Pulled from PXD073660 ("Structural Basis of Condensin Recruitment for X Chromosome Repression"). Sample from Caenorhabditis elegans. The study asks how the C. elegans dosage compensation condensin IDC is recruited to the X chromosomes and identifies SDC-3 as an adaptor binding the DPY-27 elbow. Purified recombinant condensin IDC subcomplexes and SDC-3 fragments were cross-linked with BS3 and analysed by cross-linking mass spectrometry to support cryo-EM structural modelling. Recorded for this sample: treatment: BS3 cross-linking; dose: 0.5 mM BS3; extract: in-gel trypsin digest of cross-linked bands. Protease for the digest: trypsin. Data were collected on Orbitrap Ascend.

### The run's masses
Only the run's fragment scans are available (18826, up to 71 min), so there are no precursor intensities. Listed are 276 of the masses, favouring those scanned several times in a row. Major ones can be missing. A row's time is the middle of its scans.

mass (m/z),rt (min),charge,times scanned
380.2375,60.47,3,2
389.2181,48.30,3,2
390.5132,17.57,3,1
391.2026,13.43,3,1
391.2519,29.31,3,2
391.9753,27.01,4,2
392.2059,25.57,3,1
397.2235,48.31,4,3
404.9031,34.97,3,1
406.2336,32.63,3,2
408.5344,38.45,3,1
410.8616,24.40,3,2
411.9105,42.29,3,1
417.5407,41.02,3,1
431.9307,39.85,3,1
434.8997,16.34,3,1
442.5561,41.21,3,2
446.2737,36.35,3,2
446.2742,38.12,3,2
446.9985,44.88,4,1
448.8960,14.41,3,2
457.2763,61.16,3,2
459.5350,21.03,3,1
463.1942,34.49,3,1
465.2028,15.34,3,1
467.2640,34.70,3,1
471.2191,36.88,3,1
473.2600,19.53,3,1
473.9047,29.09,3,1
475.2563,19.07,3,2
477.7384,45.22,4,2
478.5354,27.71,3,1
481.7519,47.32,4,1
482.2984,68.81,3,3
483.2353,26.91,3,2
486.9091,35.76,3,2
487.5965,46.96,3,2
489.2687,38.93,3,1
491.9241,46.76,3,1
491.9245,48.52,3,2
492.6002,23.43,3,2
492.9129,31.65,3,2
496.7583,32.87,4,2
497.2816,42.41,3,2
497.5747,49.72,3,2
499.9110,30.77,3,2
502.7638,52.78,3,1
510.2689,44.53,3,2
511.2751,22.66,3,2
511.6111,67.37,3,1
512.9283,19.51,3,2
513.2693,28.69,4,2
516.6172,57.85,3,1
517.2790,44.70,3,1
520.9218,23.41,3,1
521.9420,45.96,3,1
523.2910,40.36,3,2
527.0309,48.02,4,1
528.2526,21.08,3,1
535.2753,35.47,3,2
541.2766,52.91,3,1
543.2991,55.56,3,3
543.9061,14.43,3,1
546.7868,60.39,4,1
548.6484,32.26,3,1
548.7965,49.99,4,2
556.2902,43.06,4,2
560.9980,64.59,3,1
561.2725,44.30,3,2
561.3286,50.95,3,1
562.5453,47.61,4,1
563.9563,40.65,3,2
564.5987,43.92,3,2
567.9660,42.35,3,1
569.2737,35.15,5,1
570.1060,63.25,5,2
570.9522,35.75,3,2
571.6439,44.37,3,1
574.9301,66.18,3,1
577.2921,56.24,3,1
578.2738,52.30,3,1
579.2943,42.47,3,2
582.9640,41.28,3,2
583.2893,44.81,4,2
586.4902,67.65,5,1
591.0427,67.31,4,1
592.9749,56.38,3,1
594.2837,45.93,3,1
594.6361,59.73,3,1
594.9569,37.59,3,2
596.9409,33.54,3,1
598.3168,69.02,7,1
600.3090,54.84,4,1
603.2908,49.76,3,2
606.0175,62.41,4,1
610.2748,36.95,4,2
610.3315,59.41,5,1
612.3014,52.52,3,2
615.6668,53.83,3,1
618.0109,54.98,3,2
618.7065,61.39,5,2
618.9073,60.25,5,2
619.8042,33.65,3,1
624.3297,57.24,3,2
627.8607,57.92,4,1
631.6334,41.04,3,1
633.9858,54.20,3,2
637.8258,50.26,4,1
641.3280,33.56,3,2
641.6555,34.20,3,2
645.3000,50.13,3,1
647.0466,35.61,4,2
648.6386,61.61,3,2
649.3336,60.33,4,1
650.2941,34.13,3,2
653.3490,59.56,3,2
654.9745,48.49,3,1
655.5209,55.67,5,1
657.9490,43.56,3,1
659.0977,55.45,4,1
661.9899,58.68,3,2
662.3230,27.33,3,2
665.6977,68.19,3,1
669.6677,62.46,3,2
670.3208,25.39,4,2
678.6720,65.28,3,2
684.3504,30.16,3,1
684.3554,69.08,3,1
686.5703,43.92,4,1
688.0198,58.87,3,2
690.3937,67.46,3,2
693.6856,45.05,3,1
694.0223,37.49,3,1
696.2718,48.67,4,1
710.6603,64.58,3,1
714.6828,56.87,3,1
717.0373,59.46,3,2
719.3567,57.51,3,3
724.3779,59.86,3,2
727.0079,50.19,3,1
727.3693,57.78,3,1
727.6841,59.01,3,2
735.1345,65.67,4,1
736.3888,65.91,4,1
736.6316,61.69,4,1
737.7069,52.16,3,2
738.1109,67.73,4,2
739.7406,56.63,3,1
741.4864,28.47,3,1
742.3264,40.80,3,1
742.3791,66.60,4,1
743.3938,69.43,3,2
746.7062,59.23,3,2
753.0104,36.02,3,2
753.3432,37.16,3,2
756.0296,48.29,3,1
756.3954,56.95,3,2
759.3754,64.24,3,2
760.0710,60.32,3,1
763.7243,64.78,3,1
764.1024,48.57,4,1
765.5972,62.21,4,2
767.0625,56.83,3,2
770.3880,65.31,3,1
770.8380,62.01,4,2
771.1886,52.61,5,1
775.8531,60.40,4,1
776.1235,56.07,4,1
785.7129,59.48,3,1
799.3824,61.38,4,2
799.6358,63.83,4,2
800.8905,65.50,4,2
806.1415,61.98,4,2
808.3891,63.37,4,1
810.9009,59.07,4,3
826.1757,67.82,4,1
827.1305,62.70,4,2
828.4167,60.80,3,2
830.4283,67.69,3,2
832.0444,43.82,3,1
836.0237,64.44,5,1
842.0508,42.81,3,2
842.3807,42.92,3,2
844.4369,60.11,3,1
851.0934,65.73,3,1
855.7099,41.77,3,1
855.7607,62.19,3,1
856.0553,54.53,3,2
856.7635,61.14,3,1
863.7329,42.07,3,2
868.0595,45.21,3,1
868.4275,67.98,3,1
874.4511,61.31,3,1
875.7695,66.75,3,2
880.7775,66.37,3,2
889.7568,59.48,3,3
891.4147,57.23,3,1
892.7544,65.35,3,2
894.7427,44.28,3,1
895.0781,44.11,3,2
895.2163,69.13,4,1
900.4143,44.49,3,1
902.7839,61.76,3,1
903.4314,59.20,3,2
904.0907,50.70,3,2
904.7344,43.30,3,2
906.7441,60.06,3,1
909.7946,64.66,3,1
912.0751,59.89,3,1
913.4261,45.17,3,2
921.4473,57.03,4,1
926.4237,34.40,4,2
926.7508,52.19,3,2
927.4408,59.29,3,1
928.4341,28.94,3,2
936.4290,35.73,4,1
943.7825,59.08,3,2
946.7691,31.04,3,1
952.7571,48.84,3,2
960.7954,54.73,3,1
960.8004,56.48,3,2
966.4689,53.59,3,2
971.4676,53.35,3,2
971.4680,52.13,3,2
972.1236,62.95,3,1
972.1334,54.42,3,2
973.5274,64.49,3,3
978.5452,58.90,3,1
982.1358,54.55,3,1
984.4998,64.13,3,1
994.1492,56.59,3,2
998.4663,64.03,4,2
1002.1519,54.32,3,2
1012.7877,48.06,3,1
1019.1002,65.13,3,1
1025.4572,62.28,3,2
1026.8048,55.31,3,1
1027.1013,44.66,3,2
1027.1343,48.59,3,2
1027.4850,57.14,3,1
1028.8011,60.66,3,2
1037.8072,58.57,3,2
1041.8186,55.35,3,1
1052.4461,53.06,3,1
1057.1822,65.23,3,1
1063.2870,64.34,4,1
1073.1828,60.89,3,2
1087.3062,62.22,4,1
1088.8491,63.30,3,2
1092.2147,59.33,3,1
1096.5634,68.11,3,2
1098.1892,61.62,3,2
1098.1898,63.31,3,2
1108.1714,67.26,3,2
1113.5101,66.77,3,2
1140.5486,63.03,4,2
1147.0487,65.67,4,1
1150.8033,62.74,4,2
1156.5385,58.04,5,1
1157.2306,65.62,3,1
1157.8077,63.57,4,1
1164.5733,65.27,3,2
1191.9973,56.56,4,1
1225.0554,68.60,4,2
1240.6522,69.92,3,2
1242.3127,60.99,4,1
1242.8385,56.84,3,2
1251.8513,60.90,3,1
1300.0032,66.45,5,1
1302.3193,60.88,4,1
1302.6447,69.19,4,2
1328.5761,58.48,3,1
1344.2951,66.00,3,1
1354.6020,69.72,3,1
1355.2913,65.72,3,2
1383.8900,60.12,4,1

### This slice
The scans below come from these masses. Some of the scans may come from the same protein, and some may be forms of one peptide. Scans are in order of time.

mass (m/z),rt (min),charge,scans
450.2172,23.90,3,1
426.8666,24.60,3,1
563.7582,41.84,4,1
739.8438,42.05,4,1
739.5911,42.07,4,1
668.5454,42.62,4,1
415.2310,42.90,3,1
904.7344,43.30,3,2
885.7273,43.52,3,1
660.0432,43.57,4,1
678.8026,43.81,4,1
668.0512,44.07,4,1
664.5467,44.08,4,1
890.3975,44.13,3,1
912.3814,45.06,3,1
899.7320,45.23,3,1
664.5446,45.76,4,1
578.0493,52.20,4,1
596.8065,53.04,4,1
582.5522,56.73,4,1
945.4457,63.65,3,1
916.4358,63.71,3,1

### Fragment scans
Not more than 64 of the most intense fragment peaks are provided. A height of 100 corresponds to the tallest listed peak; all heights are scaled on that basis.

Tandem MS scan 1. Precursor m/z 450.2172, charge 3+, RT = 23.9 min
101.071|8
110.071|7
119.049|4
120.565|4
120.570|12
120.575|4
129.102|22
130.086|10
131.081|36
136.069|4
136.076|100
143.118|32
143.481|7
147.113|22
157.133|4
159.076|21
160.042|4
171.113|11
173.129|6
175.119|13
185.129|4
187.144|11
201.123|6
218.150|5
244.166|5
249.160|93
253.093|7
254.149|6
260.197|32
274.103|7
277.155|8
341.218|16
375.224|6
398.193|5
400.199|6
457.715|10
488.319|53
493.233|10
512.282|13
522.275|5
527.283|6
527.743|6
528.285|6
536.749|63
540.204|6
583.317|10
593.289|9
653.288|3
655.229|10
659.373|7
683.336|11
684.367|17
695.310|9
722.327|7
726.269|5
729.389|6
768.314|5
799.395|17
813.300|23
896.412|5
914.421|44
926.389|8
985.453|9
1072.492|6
Marked peaks: y1 at 147.11; y2 at 260.20; y3 at 375.22; y4 at 512.28; y5 at 583.32; y6 at 684.37; y7 at 799.40; y7++ at 400.20; y8 at 914.42; y8++ at 457.72; y9 at 985.45; y9++ at 493.23; y10 at 1072.49; y10++ at 536.75; y11++ at 593.29; b2 at 277.16; y1-H2O at 129.10; y1-NH3 at 130.09; y8-H2O at 896.41; y10-H2O++ at 527.74; a2 at 249.16; internal-SA-CO at 131.08; internal-SA at 159.08; internal-IS-CO at 173.13; internal-IS at 201.12; internal-HD at 253.09; internal-SAD at 274.10; H immonium at 110.07; Y immonium at 136.08
Proposed sequence: YISADDTAHDLK
Estimated probability: 0.99
From: Condensin complex subunit dpy-26 (dpy-26, G5EGE9)

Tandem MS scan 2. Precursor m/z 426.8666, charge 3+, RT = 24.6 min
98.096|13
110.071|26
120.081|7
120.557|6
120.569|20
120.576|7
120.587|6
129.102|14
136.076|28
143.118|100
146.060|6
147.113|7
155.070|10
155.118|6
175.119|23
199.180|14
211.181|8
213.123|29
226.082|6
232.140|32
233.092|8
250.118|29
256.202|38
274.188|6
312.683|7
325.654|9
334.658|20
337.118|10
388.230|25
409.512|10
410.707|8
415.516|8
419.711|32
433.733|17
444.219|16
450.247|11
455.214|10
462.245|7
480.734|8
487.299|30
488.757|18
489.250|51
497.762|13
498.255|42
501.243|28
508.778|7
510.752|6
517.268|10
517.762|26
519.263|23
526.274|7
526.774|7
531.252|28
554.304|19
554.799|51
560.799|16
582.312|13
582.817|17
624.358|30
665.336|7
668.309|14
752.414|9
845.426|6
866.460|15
Marked peaks: y1 at 175.12; y2 at 232.14; y4 at 444.22; y5 at 531.25; y6 at 668.31; y6++ at 334.66; y8++ at 419.71; y9++ at 501.24; y6-H2O++ at 325.65; y8-H2O++ at 410.71; a2 at 250.12; H immonium at 110.07; Y immonium at 136.08
Proposed sequence: NYYGIHSPDGR
Estimated probability: 0.99
From: Condensin complex subunit dpy-26 (dpy-26, G5EGE9)

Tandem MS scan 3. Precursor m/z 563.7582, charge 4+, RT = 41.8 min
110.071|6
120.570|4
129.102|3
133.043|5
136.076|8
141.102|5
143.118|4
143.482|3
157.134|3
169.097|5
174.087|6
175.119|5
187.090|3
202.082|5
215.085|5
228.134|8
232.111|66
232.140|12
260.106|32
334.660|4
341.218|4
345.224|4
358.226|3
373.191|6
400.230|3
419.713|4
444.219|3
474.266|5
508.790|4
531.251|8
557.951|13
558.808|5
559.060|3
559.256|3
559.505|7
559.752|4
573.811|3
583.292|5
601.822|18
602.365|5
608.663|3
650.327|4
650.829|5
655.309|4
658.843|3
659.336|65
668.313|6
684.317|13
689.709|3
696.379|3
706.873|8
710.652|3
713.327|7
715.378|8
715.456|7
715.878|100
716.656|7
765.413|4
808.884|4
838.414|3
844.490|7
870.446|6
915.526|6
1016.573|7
Against scan 2, this peptide measures about 973.43 Da heavier. Shared peaks include that scan's y1, y2, y4, y5, y6, y6++ and y8++.
Marked peaks: y1 at 175.12; y2 at 232.14; y3++ at 174.09; y4 at 444.22; y5 at 531.25; y6 at 668.31; y6++ at 334.66; y8 at 838.41; y8++ at 419.71; y17+++ at 655.31; y18+++ at 684.32; y19+++ at 713.33; b2 at 202.08; parent-H2O++++ at 559.26; parent-NH3++++ at 559.51; H immonium at 110.07; Y immonium at 136.08; parent-NH3++++ 13C at 559.75
Proposed sequence: NSSNSFHSLNYYGIHSPDGR
Estimated probability: 0.99
From: Condensin complex subunit dpy-26 (dpy-26, G5EGE9)

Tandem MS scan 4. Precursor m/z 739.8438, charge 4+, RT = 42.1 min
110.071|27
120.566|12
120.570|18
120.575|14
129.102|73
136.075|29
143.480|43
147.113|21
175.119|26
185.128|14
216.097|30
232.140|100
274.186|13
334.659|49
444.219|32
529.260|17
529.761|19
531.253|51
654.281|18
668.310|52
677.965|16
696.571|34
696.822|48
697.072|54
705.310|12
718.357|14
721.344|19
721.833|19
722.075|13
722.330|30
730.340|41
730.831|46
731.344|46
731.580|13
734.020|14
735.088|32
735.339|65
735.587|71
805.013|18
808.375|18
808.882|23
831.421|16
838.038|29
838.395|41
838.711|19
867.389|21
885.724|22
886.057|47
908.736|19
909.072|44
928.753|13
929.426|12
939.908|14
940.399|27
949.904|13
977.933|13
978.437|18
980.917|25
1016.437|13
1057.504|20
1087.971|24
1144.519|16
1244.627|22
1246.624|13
Marked peaks: y1 at 175.12; y2 at 232.14; y4 at 444.22; y5 at 531.25; y6 at 668.31; y6++ at 334.66; y14++ at 808.38; y24+++ at 885.72; y25++++ at 696.57; y26++++ at 721.83; b18++ at 977.93; b20++ at 1087.97; b21++ at 1144.52; b23+++ at 838.04; b25+++ at 908.74; y13-NH3++ at 731.34; parent-H2O++++ at 735.09; parent-NH3++++ at 735.34; H immonium at 110.07; Y immonium at 136.08; y25++++ 13C at 696.82; y25++++ 13C2 at 697.07; parent-NH3++++ 13C at 735.59; y14++ 13C at 808.88; y24+++ 13C at 886.06; b25+++ 13C at 909.07; b18++ 13C at 978.44
Proposed sequence: ATKGSVC[Carbamidomethyl]NSSNSFHSLNYYGIHSPDGR via the M+1 peak
Estimated probability: 0.90
From: Condensin complex subunit dpy-26 (dpy-26, G5EGE9)

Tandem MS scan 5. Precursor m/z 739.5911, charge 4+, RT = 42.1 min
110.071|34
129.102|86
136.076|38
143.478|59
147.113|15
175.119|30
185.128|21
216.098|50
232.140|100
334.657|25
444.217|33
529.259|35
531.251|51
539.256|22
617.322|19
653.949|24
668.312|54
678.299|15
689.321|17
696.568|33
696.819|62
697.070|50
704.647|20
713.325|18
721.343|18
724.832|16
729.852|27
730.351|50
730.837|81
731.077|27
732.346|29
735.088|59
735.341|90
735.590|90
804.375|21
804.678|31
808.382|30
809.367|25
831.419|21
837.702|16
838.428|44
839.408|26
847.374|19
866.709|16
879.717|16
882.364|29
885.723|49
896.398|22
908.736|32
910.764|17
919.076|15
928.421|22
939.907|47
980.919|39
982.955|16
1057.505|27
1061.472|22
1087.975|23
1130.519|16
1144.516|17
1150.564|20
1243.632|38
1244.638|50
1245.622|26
Relative to scan 3, this peptide measures about 703.33 Da heavier. Recurring here: that scan's y1, y2, y4, y5, y6, y6++ and y19+++.
Marked peaks: y1 at 175.12; y2 at 232.14; y4 at 444.22; y5 at 531.25; y6 at 668.31; y6++ at 334.66; y14++ at 808.38; y14+++ at 539.26; y19+++ at 713.33; y21+++ at 804.68; y22+++ at 837.70; y23+++ at 866.71; y24+++ at 885.72; y25+++ at 928.42; y25++++ at 696.57; b17++ at 896.40; b20++ at 1087.98; b21++ at 1144.52; b25+++ at 908.74; y13-H2O++ at 730.84; parent-H2O++++ at 735.09; parent-NH3++++ at 735.34; H immonium at 110.07; Y immonium at 136.08; y25++++ 13C at 696.82; y25++++ 13C2 at 697.07; parent-NH3++++ 13C at 735.59
Proposed sequence: ATKGSVC[Carbamidomethyl]NSSNSFHSLNYYGIHSPDGR
Estimated probability: 0.99
From: Condensin complex subunit dpy-26 (dpy-26, G5EGE9)

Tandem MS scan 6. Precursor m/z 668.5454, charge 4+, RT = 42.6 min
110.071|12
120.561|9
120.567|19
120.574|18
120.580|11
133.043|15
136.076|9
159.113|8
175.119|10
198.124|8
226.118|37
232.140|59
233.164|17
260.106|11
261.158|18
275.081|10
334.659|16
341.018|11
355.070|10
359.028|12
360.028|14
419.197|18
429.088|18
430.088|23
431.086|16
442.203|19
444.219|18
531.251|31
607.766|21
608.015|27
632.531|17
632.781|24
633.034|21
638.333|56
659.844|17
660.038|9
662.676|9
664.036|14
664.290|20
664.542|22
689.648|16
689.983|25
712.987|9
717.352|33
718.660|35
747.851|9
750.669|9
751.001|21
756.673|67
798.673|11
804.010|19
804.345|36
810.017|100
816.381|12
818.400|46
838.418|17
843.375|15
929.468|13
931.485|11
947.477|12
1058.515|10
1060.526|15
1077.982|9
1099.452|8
Marked peaks: no assignments
Proposed sequence: not identified

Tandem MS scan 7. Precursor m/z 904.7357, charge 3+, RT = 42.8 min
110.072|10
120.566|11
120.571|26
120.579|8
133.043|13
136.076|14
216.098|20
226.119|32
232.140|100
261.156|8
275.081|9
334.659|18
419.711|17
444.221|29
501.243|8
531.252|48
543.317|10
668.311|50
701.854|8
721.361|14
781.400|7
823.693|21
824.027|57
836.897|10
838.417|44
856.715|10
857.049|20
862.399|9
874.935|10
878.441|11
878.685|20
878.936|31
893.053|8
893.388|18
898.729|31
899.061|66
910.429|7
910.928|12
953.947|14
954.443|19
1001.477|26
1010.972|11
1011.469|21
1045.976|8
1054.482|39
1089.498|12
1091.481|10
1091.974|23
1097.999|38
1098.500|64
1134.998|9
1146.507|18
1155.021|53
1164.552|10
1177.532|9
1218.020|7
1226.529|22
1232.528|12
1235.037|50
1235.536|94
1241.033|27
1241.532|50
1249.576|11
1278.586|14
Against scan 5, this peptide measures about 243.15 Da lighter. Shared peaks include that scan's y2, y4, y5, y6 and y6++.
Marked peaks: y2 at 232.14; y4 at 444.22; y5 at 531.25; y6 at 668.31; y6++ at 334.66; y7 at 781.40; y8 at 838.42; y8++ at 419.71; y9 at 1001.48; y9++ at 501.24; y10 at 1164.55; y11 at 1278.59; y14++ at 836.90; y15++ at 910.43; y16++ at 953.95; y17++ at 1010.97; y18++ at 1054.48; y19++ at 1098.00; y20++ at 1155.02; y21++ at 1235.04; y21+++ at 823.69; y22+++ at 856.72; b19++ at 1091.48; b20++ at 1135.00; b22++ at 1241.03; y18-NH3++ at 1045.98; y20-NH3++ at 1146.51; y21-NH3++ at 1226.53; b3-H2O at 226.12; b22-NH3++ at 1232.53; parent-H2O+++ at 898.73; parent-NH3+++ at 899.06; internal-C[Carbamidomethyl]N at 275.08; H immonium at 110.07; C(cam) immonium at 133.04; Y immonium at 136.08; y21+++ 13C at 824.03; y22+++ 13C at 857.05; y15++ 13C at 910.93; y16++ 13C at 954.44; y17++ 13C at 1011.47; b19++ 13C at 1091.97; y19++ 13C at 1098.50; y21++ 13C at 1235.54; b22++ 13C at 1241.53
Proposed sequence: GSVC[Carbamidomethyl]NSSNSFH[Carbamidomethyl]SLNYYGIHSPDGR
Estimated probability: 0.70
Runners-up: something unlisted (prob. 0.30)
From: Condensin complex subunit dpy-26 (dpy-26, G5EGE9), if the peptide is right

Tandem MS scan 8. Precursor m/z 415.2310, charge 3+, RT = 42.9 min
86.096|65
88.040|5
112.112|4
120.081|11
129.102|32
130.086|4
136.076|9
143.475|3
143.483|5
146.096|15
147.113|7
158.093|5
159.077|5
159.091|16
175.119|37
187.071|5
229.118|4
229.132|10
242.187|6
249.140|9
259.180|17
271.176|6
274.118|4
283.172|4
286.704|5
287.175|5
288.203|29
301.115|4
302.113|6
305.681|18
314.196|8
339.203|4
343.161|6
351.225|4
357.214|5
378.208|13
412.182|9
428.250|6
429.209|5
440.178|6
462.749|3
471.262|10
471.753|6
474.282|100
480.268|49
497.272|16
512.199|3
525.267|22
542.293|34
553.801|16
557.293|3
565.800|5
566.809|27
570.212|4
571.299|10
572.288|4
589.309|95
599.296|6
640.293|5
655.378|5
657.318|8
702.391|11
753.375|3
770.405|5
Marked peaks: y1 at 175.12; y2 at 288.20; y3 at 474.28; y4 at 589.31; y5 at 702.39; y9++ at 565.80; b2 at 242.19; b3 at 357.21; b4 at 428.25; b5 at 542.29; b6 at 655.38; b7 at 770.41; y1-NH3 at 158.09; y2-NH3 at 271.18; y3-NH3++ at 229.13; y4-H2O at 571.30; y4-NH3 at 572.29; y9-NH3++ at 557.29; b3-H2O at 339.20; b5-NH3 at 525.27; b7-NH3 at 753.38; internal-DA-CO at 159.08; internal-DA at 187.07; internal-ID at 229.12; internal-DW-CO at 274.12; internal-DAN at 301.12; internal-DW at 302.11; internal-NID at 343.16; internal-KDAN at 429.21; L/I immonium at 86.10; D immonium at 88.04; W immonium at 159.09
Proposed sequence: LKDANIDWLR
Estimated probability: 0.99
From: Condensin complex subunit dpy-26 (dpy-26, G5EGE9)

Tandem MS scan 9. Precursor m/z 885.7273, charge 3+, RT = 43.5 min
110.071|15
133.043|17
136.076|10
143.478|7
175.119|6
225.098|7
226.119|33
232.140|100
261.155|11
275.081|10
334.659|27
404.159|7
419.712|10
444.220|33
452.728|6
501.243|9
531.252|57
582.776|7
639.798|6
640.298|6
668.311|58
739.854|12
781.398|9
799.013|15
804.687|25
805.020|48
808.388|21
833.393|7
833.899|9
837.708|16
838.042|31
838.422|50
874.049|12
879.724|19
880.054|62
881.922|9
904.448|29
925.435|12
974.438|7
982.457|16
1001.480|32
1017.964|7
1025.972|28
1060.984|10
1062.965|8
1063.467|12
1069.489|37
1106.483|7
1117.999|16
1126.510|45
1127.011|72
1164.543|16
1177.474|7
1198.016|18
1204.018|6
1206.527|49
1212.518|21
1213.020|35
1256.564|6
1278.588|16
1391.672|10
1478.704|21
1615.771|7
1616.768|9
Against scan 5, the neutral mass is about 300.18 Da lighter. Recurring here: scan 5's y2, y4, y5, y6, y6++, y14++, y21+++ and y22+++.
Marked peaks: y1 at 175.12; y2 at 232.14; y4 at 444.22; y5 at 531.25; y6 at 668.31; y6++ at 334.66; y7 at 781.40; y8 at 838.42; y8++ at 419.71; y9 at 1001.48; y9++ at 501.24; y10 at 1164.54; y10++ at 582.78; y11 at 1278.59; y11++ at 639.80; y12 at 1391.67; y13 at 1478.70; y13++ at 739.85; y14 at 1615.77; y14++ at 808.39; y15++ at 881.92; y16++ at 925.44; y17++ at 982.46; y18++ at 1025.97; y19++ at 1069.49; y20++ at 1126.51; y21++ at 1206.53; y21+++ at 804.69; y22+++ at 837.71; b4 at 404.16; b11 at 1177.47; b19++ at 1062.97; b20++ at 1106.48; b22++ at 1212.52; y19-NH3++ at 1060.98; y20-NH3++ at 1118.00; y21-NH3++ at 1198.02; b3-H2O at 226.12; parent-H2O+++ at 879.72; parent-NH3+++ at 880.05; internal-HS at 225.10; internal-C[Carbamidomethyl]N at 275.08; H immonium at 110.07; C(cam) immonium at 133.04; Y immonium at 136.08; y11++ 13C at 640.30; y21+++ 13C at 805.02; y22+++ 13C at 838.04; b19++ 13C at 1063.47; y20++ 13C at 1127.01; b22++ 13C at 1213.02; y14 13C at 1616.77
Proposed sequence: GSVC[Carbamidomethyl]NSSNSFHSLNYYGIHSPDGR
Estimated probability: 0.99
From: Condensin complex subunit dpy-26 (dpy-26, G5EGE9)

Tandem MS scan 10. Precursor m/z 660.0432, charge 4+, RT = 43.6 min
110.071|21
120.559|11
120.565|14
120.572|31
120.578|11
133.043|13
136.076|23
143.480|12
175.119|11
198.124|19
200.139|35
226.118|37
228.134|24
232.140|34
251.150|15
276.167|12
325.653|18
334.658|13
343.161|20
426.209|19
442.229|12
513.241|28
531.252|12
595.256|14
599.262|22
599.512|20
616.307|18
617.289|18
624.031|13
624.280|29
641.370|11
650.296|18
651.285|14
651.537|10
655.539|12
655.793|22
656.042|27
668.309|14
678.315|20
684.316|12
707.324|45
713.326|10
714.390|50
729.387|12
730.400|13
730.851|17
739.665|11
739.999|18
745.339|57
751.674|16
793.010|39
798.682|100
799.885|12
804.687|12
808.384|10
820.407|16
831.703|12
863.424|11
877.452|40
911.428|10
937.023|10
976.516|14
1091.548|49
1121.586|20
Marked peaks: no assignments
Proposed sequence: no peptide assigned

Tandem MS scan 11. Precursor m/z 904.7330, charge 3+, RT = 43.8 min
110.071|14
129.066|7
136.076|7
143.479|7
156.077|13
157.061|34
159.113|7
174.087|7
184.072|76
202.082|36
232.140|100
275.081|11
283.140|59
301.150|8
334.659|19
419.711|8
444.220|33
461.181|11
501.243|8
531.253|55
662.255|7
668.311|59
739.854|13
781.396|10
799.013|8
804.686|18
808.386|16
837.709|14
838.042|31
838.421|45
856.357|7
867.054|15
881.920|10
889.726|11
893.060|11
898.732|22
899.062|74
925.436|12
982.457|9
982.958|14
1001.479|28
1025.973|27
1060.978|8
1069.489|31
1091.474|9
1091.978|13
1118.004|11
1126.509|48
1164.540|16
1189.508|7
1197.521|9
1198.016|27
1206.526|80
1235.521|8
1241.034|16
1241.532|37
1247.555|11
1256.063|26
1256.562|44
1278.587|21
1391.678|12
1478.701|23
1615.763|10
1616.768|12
Compared with scan 9, the neutral mass is about 57.02 Da heavier. Recurring here: that scan's y16++, y17++, y18++, y19++, y20++, y21++, y21+++ and y22+++. Moved by the same mass, divided by the ion's charge: scan 9's b4 to 461.18, b19++ to 1091.47, b22++ to 1241.03.
Marked peaks: y2 at 232.14; y3++ at 174.09; y4 at 444.22; y5 at 531.25; y6 at 668.31; y6++ at 334.66; y7 at 781.40; y8 at 838.42; y8++ at 419.71; y9 at 1001.48; y9++ at 501.24; y10 at 1164.54; y11 at 1278.59; y12 at 1391.68; y13 at 1478.70; y13++ at 739.85; y14 at 1615.76; y14++ at 808.39; y15++ at 881.92; y16++ at 925.44; y17++ at 982.46; y18++ at 1025.97; y19++ at 1069.49; y20++ at 1126.51; y21++ at 1206.53; y21+++ at 804.69; y22++ at 1256.06; y22+++ at 837.71; b2 at 202.08; b3 at 301.15; b4 at 461.18; b6 at 662.26; b15++ at 856.36; b19++ at 1091.47; b22++ at 1241.03; y19-NH3++ at 1060.98; y20-NH3++ at 1118.00; y21-H2O++ at 1197.52; y21-NH3++ at 1198.02; y22-NH3++ at 1247.56; b2-H2O at 184.07; b3-H2O at 283.14; parent-H2O+++ at 898.73; parent-NH3+++ at 899.06; internal-C[Carbamidomethyl]N at 275.08; H immonium at 110.07; Y immonium at 136.08; y22+++ 13C at 838.04; y17++ 13C at 982.96; b19++ 13C at 1091.98; b22++ 13C at 1241.53; y22++ 13C at 1256.56; y14 13C at 1616.77
Proposed sequence: [Carbamidomethyl]-GSVC[Carbamidomethyl]NSSNSFHSLNYYGIHSPDGR
Estimated probability: 0.75
Runners-up: something unlisted (prob. 0.25)
From: Condensin complex subunit dpy-26 (dpy-26, G5EGE9), if the peptide is right

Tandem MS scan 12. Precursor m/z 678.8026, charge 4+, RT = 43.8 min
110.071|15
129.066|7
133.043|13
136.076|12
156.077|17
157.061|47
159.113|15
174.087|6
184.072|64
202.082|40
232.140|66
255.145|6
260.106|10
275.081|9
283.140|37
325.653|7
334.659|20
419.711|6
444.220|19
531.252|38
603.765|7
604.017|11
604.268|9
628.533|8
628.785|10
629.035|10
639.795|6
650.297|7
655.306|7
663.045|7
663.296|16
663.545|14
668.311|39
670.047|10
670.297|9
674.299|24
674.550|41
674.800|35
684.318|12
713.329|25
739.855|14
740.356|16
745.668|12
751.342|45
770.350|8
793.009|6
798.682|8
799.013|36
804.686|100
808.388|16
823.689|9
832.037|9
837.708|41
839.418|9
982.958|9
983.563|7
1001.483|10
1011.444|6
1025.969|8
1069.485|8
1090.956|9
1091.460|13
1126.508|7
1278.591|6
Against scan 9, the neutral mass is about 57.02 Da heavier. Recurring here: that scan's y11++, y13++, y14++, y18++, y19++, y20++, y21+++ and y22+++.
Marked peaks: y2 at 232.14; y3++ at 174.09; y4 at 444.22; y5 at 531.25; y6 at 668.31; y6++ at 334.66; y8++ at 419.71; y9 at 1001.48; y11 at 1278.59; y11++ at 639.80; y13++ at 739.86; y14++ at 808.39; y17+++ at 655.31; y18++ at 1025.97; y18+++ at 684.32; y19++ at 1069.49; y19+++ at 713.33; y20++ at 1126.51; y20+++ at 751.34; y21+++ at 804.69; y21++++ at 603.77; y22+++ at 837.71; y22++++ at 628.53; b2 at 202.08; y6-H2O at 650.30; y6-H2O++ at 325.65; b2-H2O at 184.07; b3-H2O at 283.14; parent-H2O++++ at 674.30; parent-NH3++++ at 674.55; internal-VC[Carbamidomethyl] at 260.11; internal-C[Carbamidomethyl]N at 275.08; H immonium at 110.07; C(cam) immonium at 133.04; Y immonium at 136.08; y21++++ 13C at 604.02; y21++++ 13C2 at 604.27; y22++++ 13C at 628.79; y22++++ 13C2 at 629.04; parent-NH3++++ 13C at 674.80; y13++ 13C at 740.36
Proposed sequence: [Carbamidomethyl]-GSVC[Carbamidomethyl]NSSNSFHSLNYYGIHSPDGR
Estimated probability: 0.75
Runners-up: something unlisted (prob. 0.25)
From: Condensin complex subunit dpy-26 (dpy-26, G5EGE9), if the peptide is right

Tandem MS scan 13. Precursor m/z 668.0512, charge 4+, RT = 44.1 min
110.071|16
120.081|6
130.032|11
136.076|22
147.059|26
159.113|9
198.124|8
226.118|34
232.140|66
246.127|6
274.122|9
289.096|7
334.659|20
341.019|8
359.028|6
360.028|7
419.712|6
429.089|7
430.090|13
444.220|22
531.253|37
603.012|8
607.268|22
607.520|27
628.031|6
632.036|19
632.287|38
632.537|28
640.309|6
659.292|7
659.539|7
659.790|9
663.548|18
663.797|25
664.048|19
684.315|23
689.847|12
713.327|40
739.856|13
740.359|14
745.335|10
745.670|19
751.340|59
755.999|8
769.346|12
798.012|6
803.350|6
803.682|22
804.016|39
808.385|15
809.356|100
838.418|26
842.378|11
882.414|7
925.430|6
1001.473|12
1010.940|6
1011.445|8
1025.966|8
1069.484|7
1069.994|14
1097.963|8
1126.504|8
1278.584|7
Compared with scan 9, this peptide measures about 14.02 Da heavier. Recurring here: that scan's y9, y11, y13++, y14++, y16++, y18++, y19++ and y20++. Shifted by that mass, divided by the ion's charge: that scan's y21+++ to 809.36, y22+++ to 842.38.
Marked peaks: y2 at 232.14; y4 at 444.22; y5 at 531.25; y6++ at 334.66; y8 at 838.42; y8++ at 419.71; y9 at 1001.47; y11 at 1278.58; y13++ at 739.86; y14++ at 808.39; y16++ at 925.43; y18++ at 1025.97; y18+++ at 684.32; y19++ at 1069.48; y19+++ at 713.33; y20++ at 1126.50; y20+++ at 751.34; y21+++ at 809.36; y21++++ at 607.27; y22+++ at 842.38; y22++++ at 632.04; b3-H2O at 226.12; parent-H2O++++ at 663.55; parent-NH3++++ at 663.80; internal-VC[Propionamide]-CO at 246.13; internal-VC[Propionamide] at 274.12; internal-C[Propionamide]N at 289.10; H immonium at 110.07; F immonium at 120.08; Y immonium at 136.08; y21++++ 13C at 607.52; y22++++ 13C at 632.29; y22++++ 13C2 at 632.54; parent-NH3++++ 13C at 664.05; y13++ 13C at 740.36; y19++ 13C at 1069.99
Proposed sequence: GSVC[Propionamide]NSSNSFHSLNYYGIHSPDGR
Estimated probability: 0.90
From: Condensin complex subunit dpy-26 (dpy-26, G5EGE9)

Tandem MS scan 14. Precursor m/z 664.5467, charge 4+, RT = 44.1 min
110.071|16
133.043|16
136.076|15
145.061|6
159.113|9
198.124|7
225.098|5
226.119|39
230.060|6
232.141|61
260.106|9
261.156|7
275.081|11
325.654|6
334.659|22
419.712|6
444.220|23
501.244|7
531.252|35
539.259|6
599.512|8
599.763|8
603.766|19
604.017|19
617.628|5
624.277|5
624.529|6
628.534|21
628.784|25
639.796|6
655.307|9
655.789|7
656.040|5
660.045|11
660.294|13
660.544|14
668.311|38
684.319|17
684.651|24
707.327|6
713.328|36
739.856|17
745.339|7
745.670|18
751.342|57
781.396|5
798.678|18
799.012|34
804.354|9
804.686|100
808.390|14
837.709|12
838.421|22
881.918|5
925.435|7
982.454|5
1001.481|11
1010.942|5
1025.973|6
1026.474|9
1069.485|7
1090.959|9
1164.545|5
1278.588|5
Same neutral mass as scan 9, in a different charge state. Recurring here: that scan's y14++, y15++, y16++, y17++, y18++, y19++, y21+++ and y22+++.
Marked peaks: y2 at 232.14; y4 at 444.22; y5 at 531.25; y6 at 668.31; y6++ at 334.66; y7 at 781.40; y8 at 838.42; y8++ at 419.71; y9 at 1001.48; y9++ at 501.24; y10 at 1164.55; y11 at 1278.59; y11++ at 639.80; y13++ at 739.86; y14++ at 808.39; y14+++ at 539.26; y15++ at 881.92; y16++ at 925.44; y17++ at 982.45; y17+++ at 655.31; y18++ at 1025.97; y18+++ at 684.32; y19++ at 1069.49; y19+++ at 713.33; y20+++ at 751.34; y21+++ at 804.69; y21++++ at 603.77; y22+++ at 837.71; y22++++ at 628.53; b2 at 145.06; y6-H2O++ at 325.65; b3-H2O at 226.12; parent-H2O++++ at 660.05; parent-NH3++++ at 660.29; internal-HS at 225.10; internal-VC[Carbamidomethyl] at 260.11; internal-C[Carbamidomethyl]N at 275.08; H immonium at 110.07; C(cam) immonium at 133.04; Y immonium at 136.08; y21++++ 13C at 604.02; y22++++ 13C at 628.78; parent-NH3++++ 13C at 660.54; y18+++ 13C at 684.65; y18++ 13C at 1026.47
Proposed sequence: GSVC[Carbamidomethyl]NSSNSFHSLNYYGIHSPDGR
Estimated probability: 0.99
From: Condensin complex subunit dpy-26 (dpy-26, G5EGE9)

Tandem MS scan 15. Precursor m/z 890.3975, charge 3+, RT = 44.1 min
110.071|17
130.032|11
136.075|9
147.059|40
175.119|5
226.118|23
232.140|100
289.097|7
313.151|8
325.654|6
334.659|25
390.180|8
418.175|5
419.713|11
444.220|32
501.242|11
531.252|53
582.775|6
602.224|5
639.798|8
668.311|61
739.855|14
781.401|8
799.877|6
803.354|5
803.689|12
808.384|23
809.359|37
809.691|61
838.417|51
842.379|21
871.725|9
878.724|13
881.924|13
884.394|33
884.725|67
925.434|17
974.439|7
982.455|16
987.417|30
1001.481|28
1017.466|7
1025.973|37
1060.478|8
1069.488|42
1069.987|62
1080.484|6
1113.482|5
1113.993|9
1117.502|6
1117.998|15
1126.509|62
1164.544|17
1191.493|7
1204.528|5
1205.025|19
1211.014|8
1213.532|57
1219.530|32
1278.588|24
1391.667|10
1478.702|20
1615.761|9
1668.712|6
Same neutral mass as scan 13, at another charge and at about the same time. Shared peaks include that scan's y13++, y14++, y16++, y18++, y19++, y20++, y21+++ and y22+++.
Marked peaks: y1 at 175.12; y2 at 232.14; y4 at 444.22; y5 at 531.25; y6 at 668.31; y6++ at 334.66; y7 at 781.40; y8 at 838.42; y8++ at 419.71; y9 at 1001.48; y9++ at 501.24; y10 at 1164.54; y10++ at 582.78; y11 at 1278.59; y11++ at 639.80; y12 at 1391.67; y13 at 1478.70; y13++ at 739.86; y14 at 1615.76; y14++ at 808.38; y15++ at 881.92; y16++ at 925.43; y17++ at 982.46; y18++ at 1025.97; y19++ at 1069.49; y20++ at 1126.51; y21++ at 1213.53; y21+++ at 809.36; y22+++ at 842.38; b4 at 418.18; b11 at 1191.49; b15 at 1668.71; b20++ at 1113.48; b22++ at 1219.53; y6-H2O++ at 325.65; y14-NH3++ at 799.88; y18-NH3++ at 1017.47; y19-H2O++ at 1060.48; y20-H2O++ at 1117.50; y20-NH3++ at 1118.00; y21-H2O++ at 1204.53; y21-NH3++ at 1205.03; b3-H2O at 226.12; b6-NH3 at 602.22; b22-NH3++ at 1211.01; a4 at 390.18; parent-H2O+++ at 884.39; parent-NH3+++ at 884.73; internal-C[Propionamide]N at 289.10; H immonium at 110.07; Y immonium at 136.08; y21+++ 13C at 809.69; y19++ 13C at 1069.99; b20++ 13C at 1113.99
Proposed sequence: GSVC[Propionamide]NSSNSFHSLNYYGIHSPDGR
Estimated probability: 0.90
From: Condensin complex subunit dpy-26 (dpy-26, G5EGE9)

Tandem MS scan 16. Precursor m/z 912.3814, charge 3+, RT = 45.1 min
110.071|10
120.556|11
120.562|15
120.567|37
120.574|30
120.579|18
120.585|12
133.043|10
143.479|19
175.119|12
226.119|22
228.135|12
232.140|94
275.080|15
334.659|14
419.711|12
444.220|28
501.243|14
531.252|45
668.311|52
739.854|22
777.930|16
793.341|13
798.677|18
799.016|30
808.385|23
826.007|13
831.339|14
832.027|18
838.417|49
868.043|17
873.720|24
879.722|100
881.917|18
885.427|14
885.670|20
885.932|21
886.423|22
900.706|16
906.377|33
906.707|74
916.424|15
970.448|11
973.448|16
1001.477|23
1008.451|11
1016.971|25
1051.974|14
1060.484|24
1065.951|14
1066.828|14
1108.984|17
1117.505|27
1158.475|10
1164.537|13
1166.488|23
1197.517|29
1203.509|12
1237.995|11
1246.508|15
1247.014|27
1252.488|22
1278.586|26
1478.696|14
Compared with scan 9, the neutral mass is about 79.96 Da heavier. Shared peaks include that scan's y9, y9++, y10, y11, y13, y13++, y14++ and y15++. Shifted by that mass, divided by the ion's charge: that scan's y18++ to 1065.95, y20++ to 1166.49, y21++ to 1246.51, y21+++ to 831.34.
Marked peaks: y1 at 175.12; y2 at 232.14; y4 at 444.22; y5 at 531.25; y6 at 668.31; y6++ at 334.66; y8 at 838.42; y8++ at 419.71; y9 at 1001.48; y9++ at 501.24; y10 at 1164.54; y11 at 1278.59; y13 at 1478.70; y13++ at 739.85; y14++ at 808.39; y15++ at 881.92; y18++ at 1065.95; y20++ at 1166.49; y21++ at 1246.51; y21+++ at 831.34; y16-H3PO4++ at 916.42; y17-H3PO4++ at 973.45; y18-H3PO4++ at 1016.97; y19-H3PO4++ at 1060.48; y20-H3PO4++ at 1117.51; y21-H3PO4++ at 1197.52; y21-NH3++ at 1238.00; b3-H2O at 226.12; b22-H3PO4++ at 1203.51; parent-H3PO4+++ at 879.72; parent-H2O+++ at 906.38; parent-NH3+++ at 906.71; internal-LN at 228.14; internal-C[Carbamidomethyl]N at 275.08; H immonium at 110.07; C(cam) immonium at 133.04; y21++ 13C at 1247.01
Proposed sequence: GSVC[Carbamidomethyl]NSSNS[Phospho]FHSLNYYGIHSPDGR
Estimated probability: 0.95
From: Condensin complex subunit dpy-26 (dpy-26, G5EGE9)

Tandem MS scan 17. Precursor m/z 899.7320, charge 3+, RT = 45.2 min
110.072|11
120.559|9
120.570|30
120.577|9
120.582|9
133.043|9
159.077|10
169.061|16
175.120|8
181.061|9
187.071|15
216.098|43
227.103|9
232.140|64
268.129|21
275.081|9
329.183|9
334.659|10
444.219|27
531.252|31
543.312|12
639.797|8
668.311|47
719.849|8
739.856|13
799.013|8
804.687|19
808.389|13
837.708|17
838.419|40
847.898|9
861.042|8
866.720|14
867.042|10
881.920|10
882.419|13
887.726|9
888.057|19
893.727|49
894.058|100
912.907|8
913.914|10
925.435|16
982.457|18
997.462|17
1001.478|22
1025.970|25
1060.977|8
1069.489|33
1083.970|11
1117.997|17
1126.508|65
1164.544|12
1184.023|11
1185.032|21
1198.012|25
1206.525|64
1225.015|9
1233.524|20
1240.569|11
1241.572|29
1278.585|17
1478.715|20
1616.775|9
Compared with scan 9, the neutral mass is about 42.01 Da heavier. The peaks in common include scan 9's y16++, y17++, y18++, y19++, y20++, y21++, y21+++ and y22+++. Shifted by that mass, divided by the ion's charge: scan 9's b19++ to 1083.97, b22++ to 1233.52.
Marked peaks: y1 at 175.12; y2 at 232.14; y4 at 444.22; y5 at 531.25; y6 at 668.31; y6++ at 334.66; y8 at 838.42; y9 at 1001.48; y10 at 1164.54; y11 at 1278.59; y11++ at 639.80; y13 at 1478.72; y13++ at 739.86; y14++ at 808.39; y15++ at 881.92; y16++ at 925.44; y17++ at 982.46; y18++ at 1025.97; y19++ at 1069.49; y20++ at 1126.51; y21++ at 1206.53; y21+++ at 804.69; y22+++ at 837.71; y23+++ at 866.72; b2 at 187.07; b19++ at 1083.97; b22++ at 1233.52; y19-NH3++ at 1060.98; y20-NH3++ at 1118.00; y21-NH3++ at 1198.01; b2-H2O at 169.06; b3-H2O at 268.13; b22-NH3++ at 1225.02; a2 at 159.08; parent-H2O+++ at 893.73; parent-NH3+++ at 894.06; internal-C[Carbamidomethyl]N at 275.08; H immonium at 110.07; C(cam) immonium at 133.04; y15++ 13C at 882.42
Proposed sequence: [Acetyl]-GSVC[Carbamidomethyl]NSSNSFHSLNYYGIHSPDGR
Estimated probability: 0.80
Runners-up: something unlisted (prob. 0.20)
From: Condensin complex subunit dpy-26 (dpy-26, G5EGE9), if the peptide is right

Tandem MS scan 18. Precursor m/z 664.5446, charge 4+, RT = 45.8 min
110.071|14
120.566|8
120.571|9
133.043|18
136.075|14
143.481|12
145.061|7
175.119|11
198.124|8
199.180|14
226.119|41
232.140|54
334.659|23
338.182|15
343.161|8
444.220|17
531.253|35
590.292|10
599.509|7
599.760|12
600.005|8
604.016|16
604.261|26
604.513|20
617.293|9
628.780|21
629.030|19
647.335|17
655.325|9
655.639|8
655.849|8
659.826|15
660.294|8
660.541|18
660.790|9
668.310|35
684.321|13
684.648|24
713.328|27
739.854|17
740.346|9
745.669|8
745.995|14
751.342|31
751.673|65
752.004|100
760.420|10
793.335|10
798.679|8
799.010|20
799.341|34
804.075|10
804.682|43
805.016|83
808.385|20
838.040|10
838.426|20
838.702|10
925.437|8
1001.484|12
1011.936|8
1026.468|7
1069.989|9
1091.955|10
The same precursor as scan 14, but 2 min later. Shared peaks include scan 14's y9, y13++, y14++, y16++, y18+++, y19+++, y20+++ and y21+++.
Marked peaks: y1 at 175.12; y2 at 232.14; y4 at 444.22; y5 at 531.25; y6 at 668.31; y6++ at 334.66; y9 at 1001.48; y13++ at 739.85; y14++ at 808.39; y16++ at 925.44; y16+++ at 617.29; y18+++ at 684.32; y19+++ at 713.33; y20+++ at 751.34; y21+++ at 804.68; b2 at 145.06; b3-H2O at 226.12; parent-NH3++++ at 660.29; internal-HSL at 338.18; H immonium at 110.07; C(cam) immonium at 133.04; Y immonium at 136.08; parent-NH3++++ 13C at 660.54; parent-NH3++++ 13C2 at 660.79; y20+++ 13C at 751.67; y20+++ 13C2 at 752.00; y21+++ 13C at 805.02
Proposed sequence: GSVC[Carbamidomethyl]NSSNSFHSLNYYGIHSPDGR
Estimated probability: 0.99
From: Condensin complex subunit dpy-26 (dpy-26, G5EGE9)

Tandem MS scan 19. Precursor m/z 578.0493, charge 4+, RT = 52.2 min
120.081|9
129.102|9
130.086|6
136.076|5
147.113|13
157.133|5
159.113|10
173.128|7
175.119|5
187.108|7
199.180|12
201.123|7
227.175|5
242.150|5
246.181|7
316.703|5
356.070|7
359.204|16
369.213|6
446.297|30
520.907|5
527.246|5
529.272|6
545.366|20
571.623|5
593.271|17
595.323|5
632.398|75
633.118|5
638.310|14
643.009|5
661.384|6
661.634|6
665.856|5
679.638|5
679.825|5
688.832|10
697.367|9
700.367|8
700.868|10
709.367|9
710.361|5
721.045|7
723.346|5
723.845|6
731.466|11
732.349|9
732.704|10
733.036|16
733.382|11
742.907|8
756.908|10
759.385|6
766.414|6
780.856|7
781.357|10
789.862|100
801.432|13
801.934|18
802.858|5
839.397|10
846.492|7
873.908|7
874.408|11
Marked peaks: y1 at 147.11; y2 at 246.18; y4 at 446.30; y5 at 545.37; y6 at 632.40; y6++ at 316.70; y7 at 731.47; y8 at 846.49; y13++ at 742.91; y20+++ at 732.70; b6 at 595.32; b11++ at 638.31; b12++ at 688.83; b13++ at 732.35; b14++ at 789.86; b15++ at 839.40; y1-H2O at 129.10; y1-NH3 at 130.09; b12-H2O++ at 679.83; b13-H2O++ at 723.35; b14-H2O++ at 780.86; b16-H2O++ at 873.91; a2 at 157.13; internal-VS-CO at 159.11; internal-SL-CO at 173.13; internal-VS at 187.11; internal-SL at 201.12; F immonium at 120.08; b13-H2O++ 13C at 723.85; y20+++ 13C at 733.04; b14-H2O++ 13C at 781.36; b16-H2O++ 13C at 874.41
Proposed sequence: IAD[Dehydrated]KNADDRFFTSDVSVSLVK
Estimated probability: 0.50
Runners-up: IADKNAD[Dehydrated]DRFFTSDVSVSLVK (prob. 0.15); IADKNADD[Dehydrated]RFFTSDVSVSLVK (prob. 0.15); something unlisted (prob. 0.20)
The site of the modification is ambiguous.
From: Condensin complex subunit dpy-26 (dpy-26, G5EGE9)

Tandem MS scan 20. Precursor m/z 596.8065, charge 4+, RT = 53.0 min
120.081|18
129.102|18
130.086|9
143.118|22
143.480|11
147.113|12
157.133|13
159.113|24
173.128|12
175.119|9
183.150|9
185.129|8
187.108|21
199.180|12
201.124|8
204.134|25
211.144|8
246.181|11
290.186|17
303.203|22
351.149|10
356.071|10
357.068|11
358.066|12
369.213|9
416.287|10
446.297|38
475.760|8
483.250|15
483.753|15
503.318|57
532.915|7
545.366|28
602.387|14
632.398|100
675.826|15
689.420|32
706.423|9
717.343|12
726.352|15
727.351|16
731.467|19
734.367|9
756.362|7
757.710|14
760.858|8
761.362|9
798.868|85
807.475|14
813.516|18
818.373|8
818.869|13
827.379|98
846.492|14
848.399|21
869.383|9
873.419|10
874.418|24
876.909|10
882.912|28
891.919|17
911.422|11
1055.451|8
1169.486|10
Marked peaks: y1 at 147.11; y2 at 246.18; y4 at 446.30; y5 at 545.37; y6 at 632.40; y7 at 731.47; y8 at 846.49; y20+++ at 757.71; b2 at 185.13; b11++ at 675.83; b12++ at 726.35; b14++ at 827.38; b15++ at 876.91; y1-H2O at 129.10; y1-NH3 at 130.09; b12-H2O++ at 717.34; b13-H2O++ at 760.86; b14-H2O++ at 818.37; b14-NH3++ at 818.87; b16-H2O++ at 911.42; a2 at 157.13; internal-VS-CO at 159.11; internal-SL-CO at 173.13; internal-VS at 187.11; internal-SL at 201.12; F immonium at 120.08; b13-H2O++ 13C at 761.36
Proposed sequence: IADK[Carbamidomethyl]NADDRFFTSDVSVSLVK
Estimated probability: 0.25
Runners-up: IADKNADD[Carbamidomethyl]RFFTSDVSVSLVK (prob. 0.10); IADKNAD[Carbamidomethyl]DRFFTSDVSVSLVK (prob. 0.10); IAD[Carbamidomethyl]KNADDRFFTSDVSVSLVK (prob. 0.10); something unlisted (prob. 0.45)
The site of the modification is ambiguous.
From: Condensin complex subunit dpy-26 (dpy-26, G5EGE9), if the peptide is right

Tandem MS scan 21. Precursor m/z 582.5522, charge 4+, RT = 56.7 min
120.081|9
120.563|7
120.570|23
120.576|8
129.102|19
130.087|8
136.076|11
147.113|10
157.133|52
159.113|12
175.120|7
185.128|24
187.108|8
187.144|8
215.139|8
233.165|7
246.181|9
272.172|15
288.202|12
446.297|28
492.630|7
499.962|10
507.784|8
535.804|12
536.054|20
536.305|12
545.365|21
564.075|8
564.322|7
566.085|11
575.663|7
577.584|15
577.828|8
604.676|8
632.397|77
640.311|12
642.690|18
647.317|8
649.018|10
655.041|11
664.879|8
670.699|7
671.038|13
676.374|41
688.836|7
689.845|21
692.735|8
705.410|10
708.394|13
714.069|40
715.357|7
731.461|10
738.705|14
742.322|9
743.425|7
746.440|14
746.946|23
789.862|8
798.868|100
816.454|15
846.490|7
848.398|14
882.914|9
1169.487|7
Marked peaks: y1 at 147.11; y2 at 246.18; y4 at 446.30; y5 at 545.37; y6 at 632.40; y7 at 731.46; y8 at 846.49; y20+++ at 738.71; b2 at 185.13; b11++ at 647.32; b14++ at 798.87; b15++ at 848.40; y1-H2O at 129.10; y1-NH3 at 130.09; y4-NH3++ at 215.14; b12-H2O++ at 688.84; b14-H2O++ at 789.86; b16-H2O++ at 882.91; a2 at 157.13; internal-VS-CO at 159.11; internal-VS at 187.11; F immonium at 120.08
Proposed sequence: IADKNADDRFFTSDVSVSLVK
Estimated probability: 0.99
From: Condensin complex subunit dpy-26 (dpy-26, G5EGE9)

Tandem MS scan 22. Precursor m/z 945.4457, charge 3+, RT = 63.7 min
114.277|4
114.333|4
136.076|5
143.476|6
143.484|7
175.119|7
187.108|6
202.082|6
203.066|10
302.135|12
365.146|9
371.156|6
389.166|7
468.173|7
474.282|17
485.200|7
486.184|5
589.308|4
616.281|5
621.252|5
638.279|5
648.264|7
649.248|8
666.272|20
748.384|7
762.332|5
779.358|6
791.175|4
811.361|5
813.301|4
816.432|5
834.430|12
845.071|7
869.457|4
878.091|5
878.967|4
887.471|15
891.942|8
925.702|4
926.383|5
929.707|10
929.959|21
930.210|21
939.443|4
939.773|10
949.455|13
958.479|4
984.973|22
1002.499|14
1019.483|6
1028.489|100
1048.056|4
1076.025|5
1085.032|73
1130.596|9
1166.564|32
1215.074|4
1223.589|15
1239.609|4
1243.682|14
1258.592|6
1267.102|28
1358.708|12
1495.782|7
Against scan 8, the neutral mass is about 1590.64 Da heavier. Recurring here: scan 8's y1, y3 and y4.
Marked peaks: y1 at 175.12; y3 at 474.28; y4 at 589.31; y6 at 816.43; y7 at 887.47; y8 at 1002.50; y9 at 1130.60; y10 at 1243.68; y11 at 1358.71; y12++ at 748.38; y14++ at 834.43; y15++ at 891.94; y16++ at 949.46; y17++ at 984.97; y18++ at 1028.49; y19++ at 1085.03; y20++ at 1166.56; y21++ at 1223.59; y22++ at 1267.10; y22+++ at 845.07; y23+++ at 878.09; b2 at 203.07; b3 at 302.14; b4 at 389.17; b6 at 666.27; b7 at 779.36; y7-H2O at 869.46; y18-H2O++ at 1019.48; y19-H2O++ at 1076.03; y21-NH3++ at 1215.07; y22-NH3++ at 1258.59; b4-H2O at 371.16; b5-H2O at 485.20; b5-NH3 at 486.18; b6-H2O at 648.26; b6-NH3 at 649.25; b7-NH3 at 762.33; a6 at 638.28; parent-H2O+++ at 939.44; parent-NH3+++ at 939.77; internal-VS at 187.11; internal-SN at 202.08; internal-SNY at 365.15; Y immonium at 136.08
Proposed sequence: SDVSNYISADDTAHDLKDANIDWLR
Estimated probability: 0.99
From: Condensin complex subunit dpy-26 (dpy-26, G5EGE9)

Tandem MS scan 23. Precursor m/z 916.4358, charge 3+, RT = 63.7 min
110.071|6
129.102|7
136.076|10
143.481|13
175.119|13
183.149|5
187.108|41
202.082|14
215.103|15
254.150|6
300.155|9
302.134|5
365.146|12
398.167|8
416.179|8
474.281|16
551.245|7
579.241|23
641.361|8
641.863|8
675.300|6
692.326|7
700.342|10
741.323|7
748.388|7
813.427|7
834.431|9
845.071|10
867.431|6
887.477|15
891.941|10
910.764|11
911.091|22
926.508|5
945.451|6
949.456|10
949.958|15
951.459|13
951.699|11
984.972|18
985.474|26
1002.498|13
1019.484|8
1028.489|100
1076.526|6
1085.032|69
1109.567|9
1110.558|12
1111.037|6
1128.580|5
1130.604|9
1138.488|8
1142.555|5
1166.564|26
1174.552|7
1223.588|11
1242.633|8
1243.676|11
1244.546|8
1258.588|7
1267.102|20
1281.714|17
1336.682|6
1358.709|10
Against scan 22, the neutral mass is about 87.03 Da lighter. The peaks in common include that scan's y16++, y17++, y18++, y19++, y20++, y21++, y22++ and y22+++. Shifted by that mass: that scan's b3 to 215.10 (b2 here), b4 to 302.13 (b3 here), b6 to 579.24 (b5 here), b7 to 692.33 (b6 here).
Marked peaks: y1 at 175.12; y3 at 474.28; y7 at 887.48; y8 at 1002.50; y9 at 1130.60; y10 at 1243.68; y11 at 1358.71; y12++ at 748.39; y14++ at 834.43; y15++ at 891.94; y16++ at 949.46; y17++ at 984.97; y18++ at 1028.49; y19++ at 1085.03; y20++ at 1166.56; y21++ at 1223.59; y22++ at 1267.10; y22+++ at 845.07; b2 at 215.10; b3 at 302.13; b4 at 416.18; b5 at 579.24; b6 at 692.33; y8-NH3 at 985.47; y18-H2O++ at 1019.48; y19-NH3++ at 1076.53; y22-NH3++ at 1258.59; b4-H2O at 398.17; b6-NH3 at 675.30; a2 at 187.11; a5 at 551.25; parent-NH3+++ at 910.76; internal-SN at 202.08; internal-SNY at 365.15; H immonium at 110.07; Y immonium at 136.08; parent-NH3+++ 13C at 911.09; y16++ 13C at 949.96
Proposed sequence: DVSNYISADDTAHDLKDANIDWLR
Estimated probability: 0.99
From: Condensin complex subunit dpy-26 (dpy-26, G5EGE9)

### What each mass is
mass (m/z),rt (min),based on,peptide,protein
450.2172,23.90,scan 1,YISADDTAHDLK,dpy-26
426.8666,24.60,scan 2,NYYGIHSPDGR,dpy-26
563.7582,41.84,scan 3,NSSNSFHSLNYYGIHSPDGR,dpy-26
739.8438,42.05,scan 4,ATKGSVC[Carbamidomethyl]NSSNSFHSLNYYGIHSPDGR via the M+1 peak,dpy-26
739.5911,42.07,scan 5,ATKGSVC[Carbamidomethyl]NSSNSFHSLNYYGIHSPDGR,dpy-26
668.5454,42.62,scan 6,not assigned,-
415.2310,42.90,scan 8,LKDANIDWLR,dpy-26
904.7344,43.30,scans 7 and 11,[Carbamidomethyl]-GSVC[Carbamidomethyl]NSSNSFHSLNYYGIHSPDGR (uncertain),"dpy-26, if the peptide is right"
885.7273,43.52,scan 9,GSVC[Carbamidomethyl]NSSNSFHSLNYYGIHSPDGR,dpy-26
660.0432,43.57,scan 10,not assigned,-
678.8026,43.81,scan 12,[Carbamidomethyl]-GSVC[Carbamidomethyl]NSSNSFHSLNYYGIHSPDGR (uncertain),"dpy-26, if the peptide is right"
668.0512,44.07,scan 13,GSVC[Propionamide]NSSNSFHSLNYYGIHSPDGR,dpy-26
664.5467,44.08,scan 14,GSVC[Carbamidomethyl]NSSNSFHSLNYYGIHSPDGR,dpy-26
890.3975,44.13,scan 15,GSVC[Propionamide]NSSNSFHSLNYYGIHSPDGR,dpy-26
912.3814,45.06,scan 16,GSVC[Carbamidomethyl]NSSNS[Phospho]FHSLNYYGIHSPDGR,dpy-26
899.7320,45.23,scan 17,[Acetyl]-GSVC[Carbamidomethyl]NSSNSFHSLNYYGIHSPDGR (uncertain),"dpy-26, if the peptide is right"
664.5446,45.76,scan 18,GSVC[Carbamidomethyl]NSSNSFHSLNYYGIHSPDGR,dpy-26
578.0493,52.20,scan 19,IAD[Dehydrated]KNADDRFFTSDVSVSLVK (site uncertain),dpy-26
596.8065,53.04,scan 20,IADK[Carbamidomethyl]NADDRFFTSDVSVSLVK (only a guess),"dpy-26, if the peptide is right"
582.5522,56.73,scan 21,IADKNADDRFFTSDVSVSLVK,dpy-26
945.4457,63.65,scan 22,SDVSNYISADDTAHDLKDANIDWLR,dpy-26
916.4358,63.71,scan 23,DVSNYISADDTAHDLKDANIDWLR,dpy-26

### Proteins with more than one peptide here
- Scans 1, 2, 3, 4, 5, 8, 9, 13, 14, 15, 16, 18, 19, 21, 22 and 23: 9 peptides of Condensin complex subunit dpy-26 (dpy-26, G5EGE9). These scans cover residues 239-263, 271-297 and 305-325 of its 1263 residues. Scans 7, 11, 12, 17 and 20 may belong here too.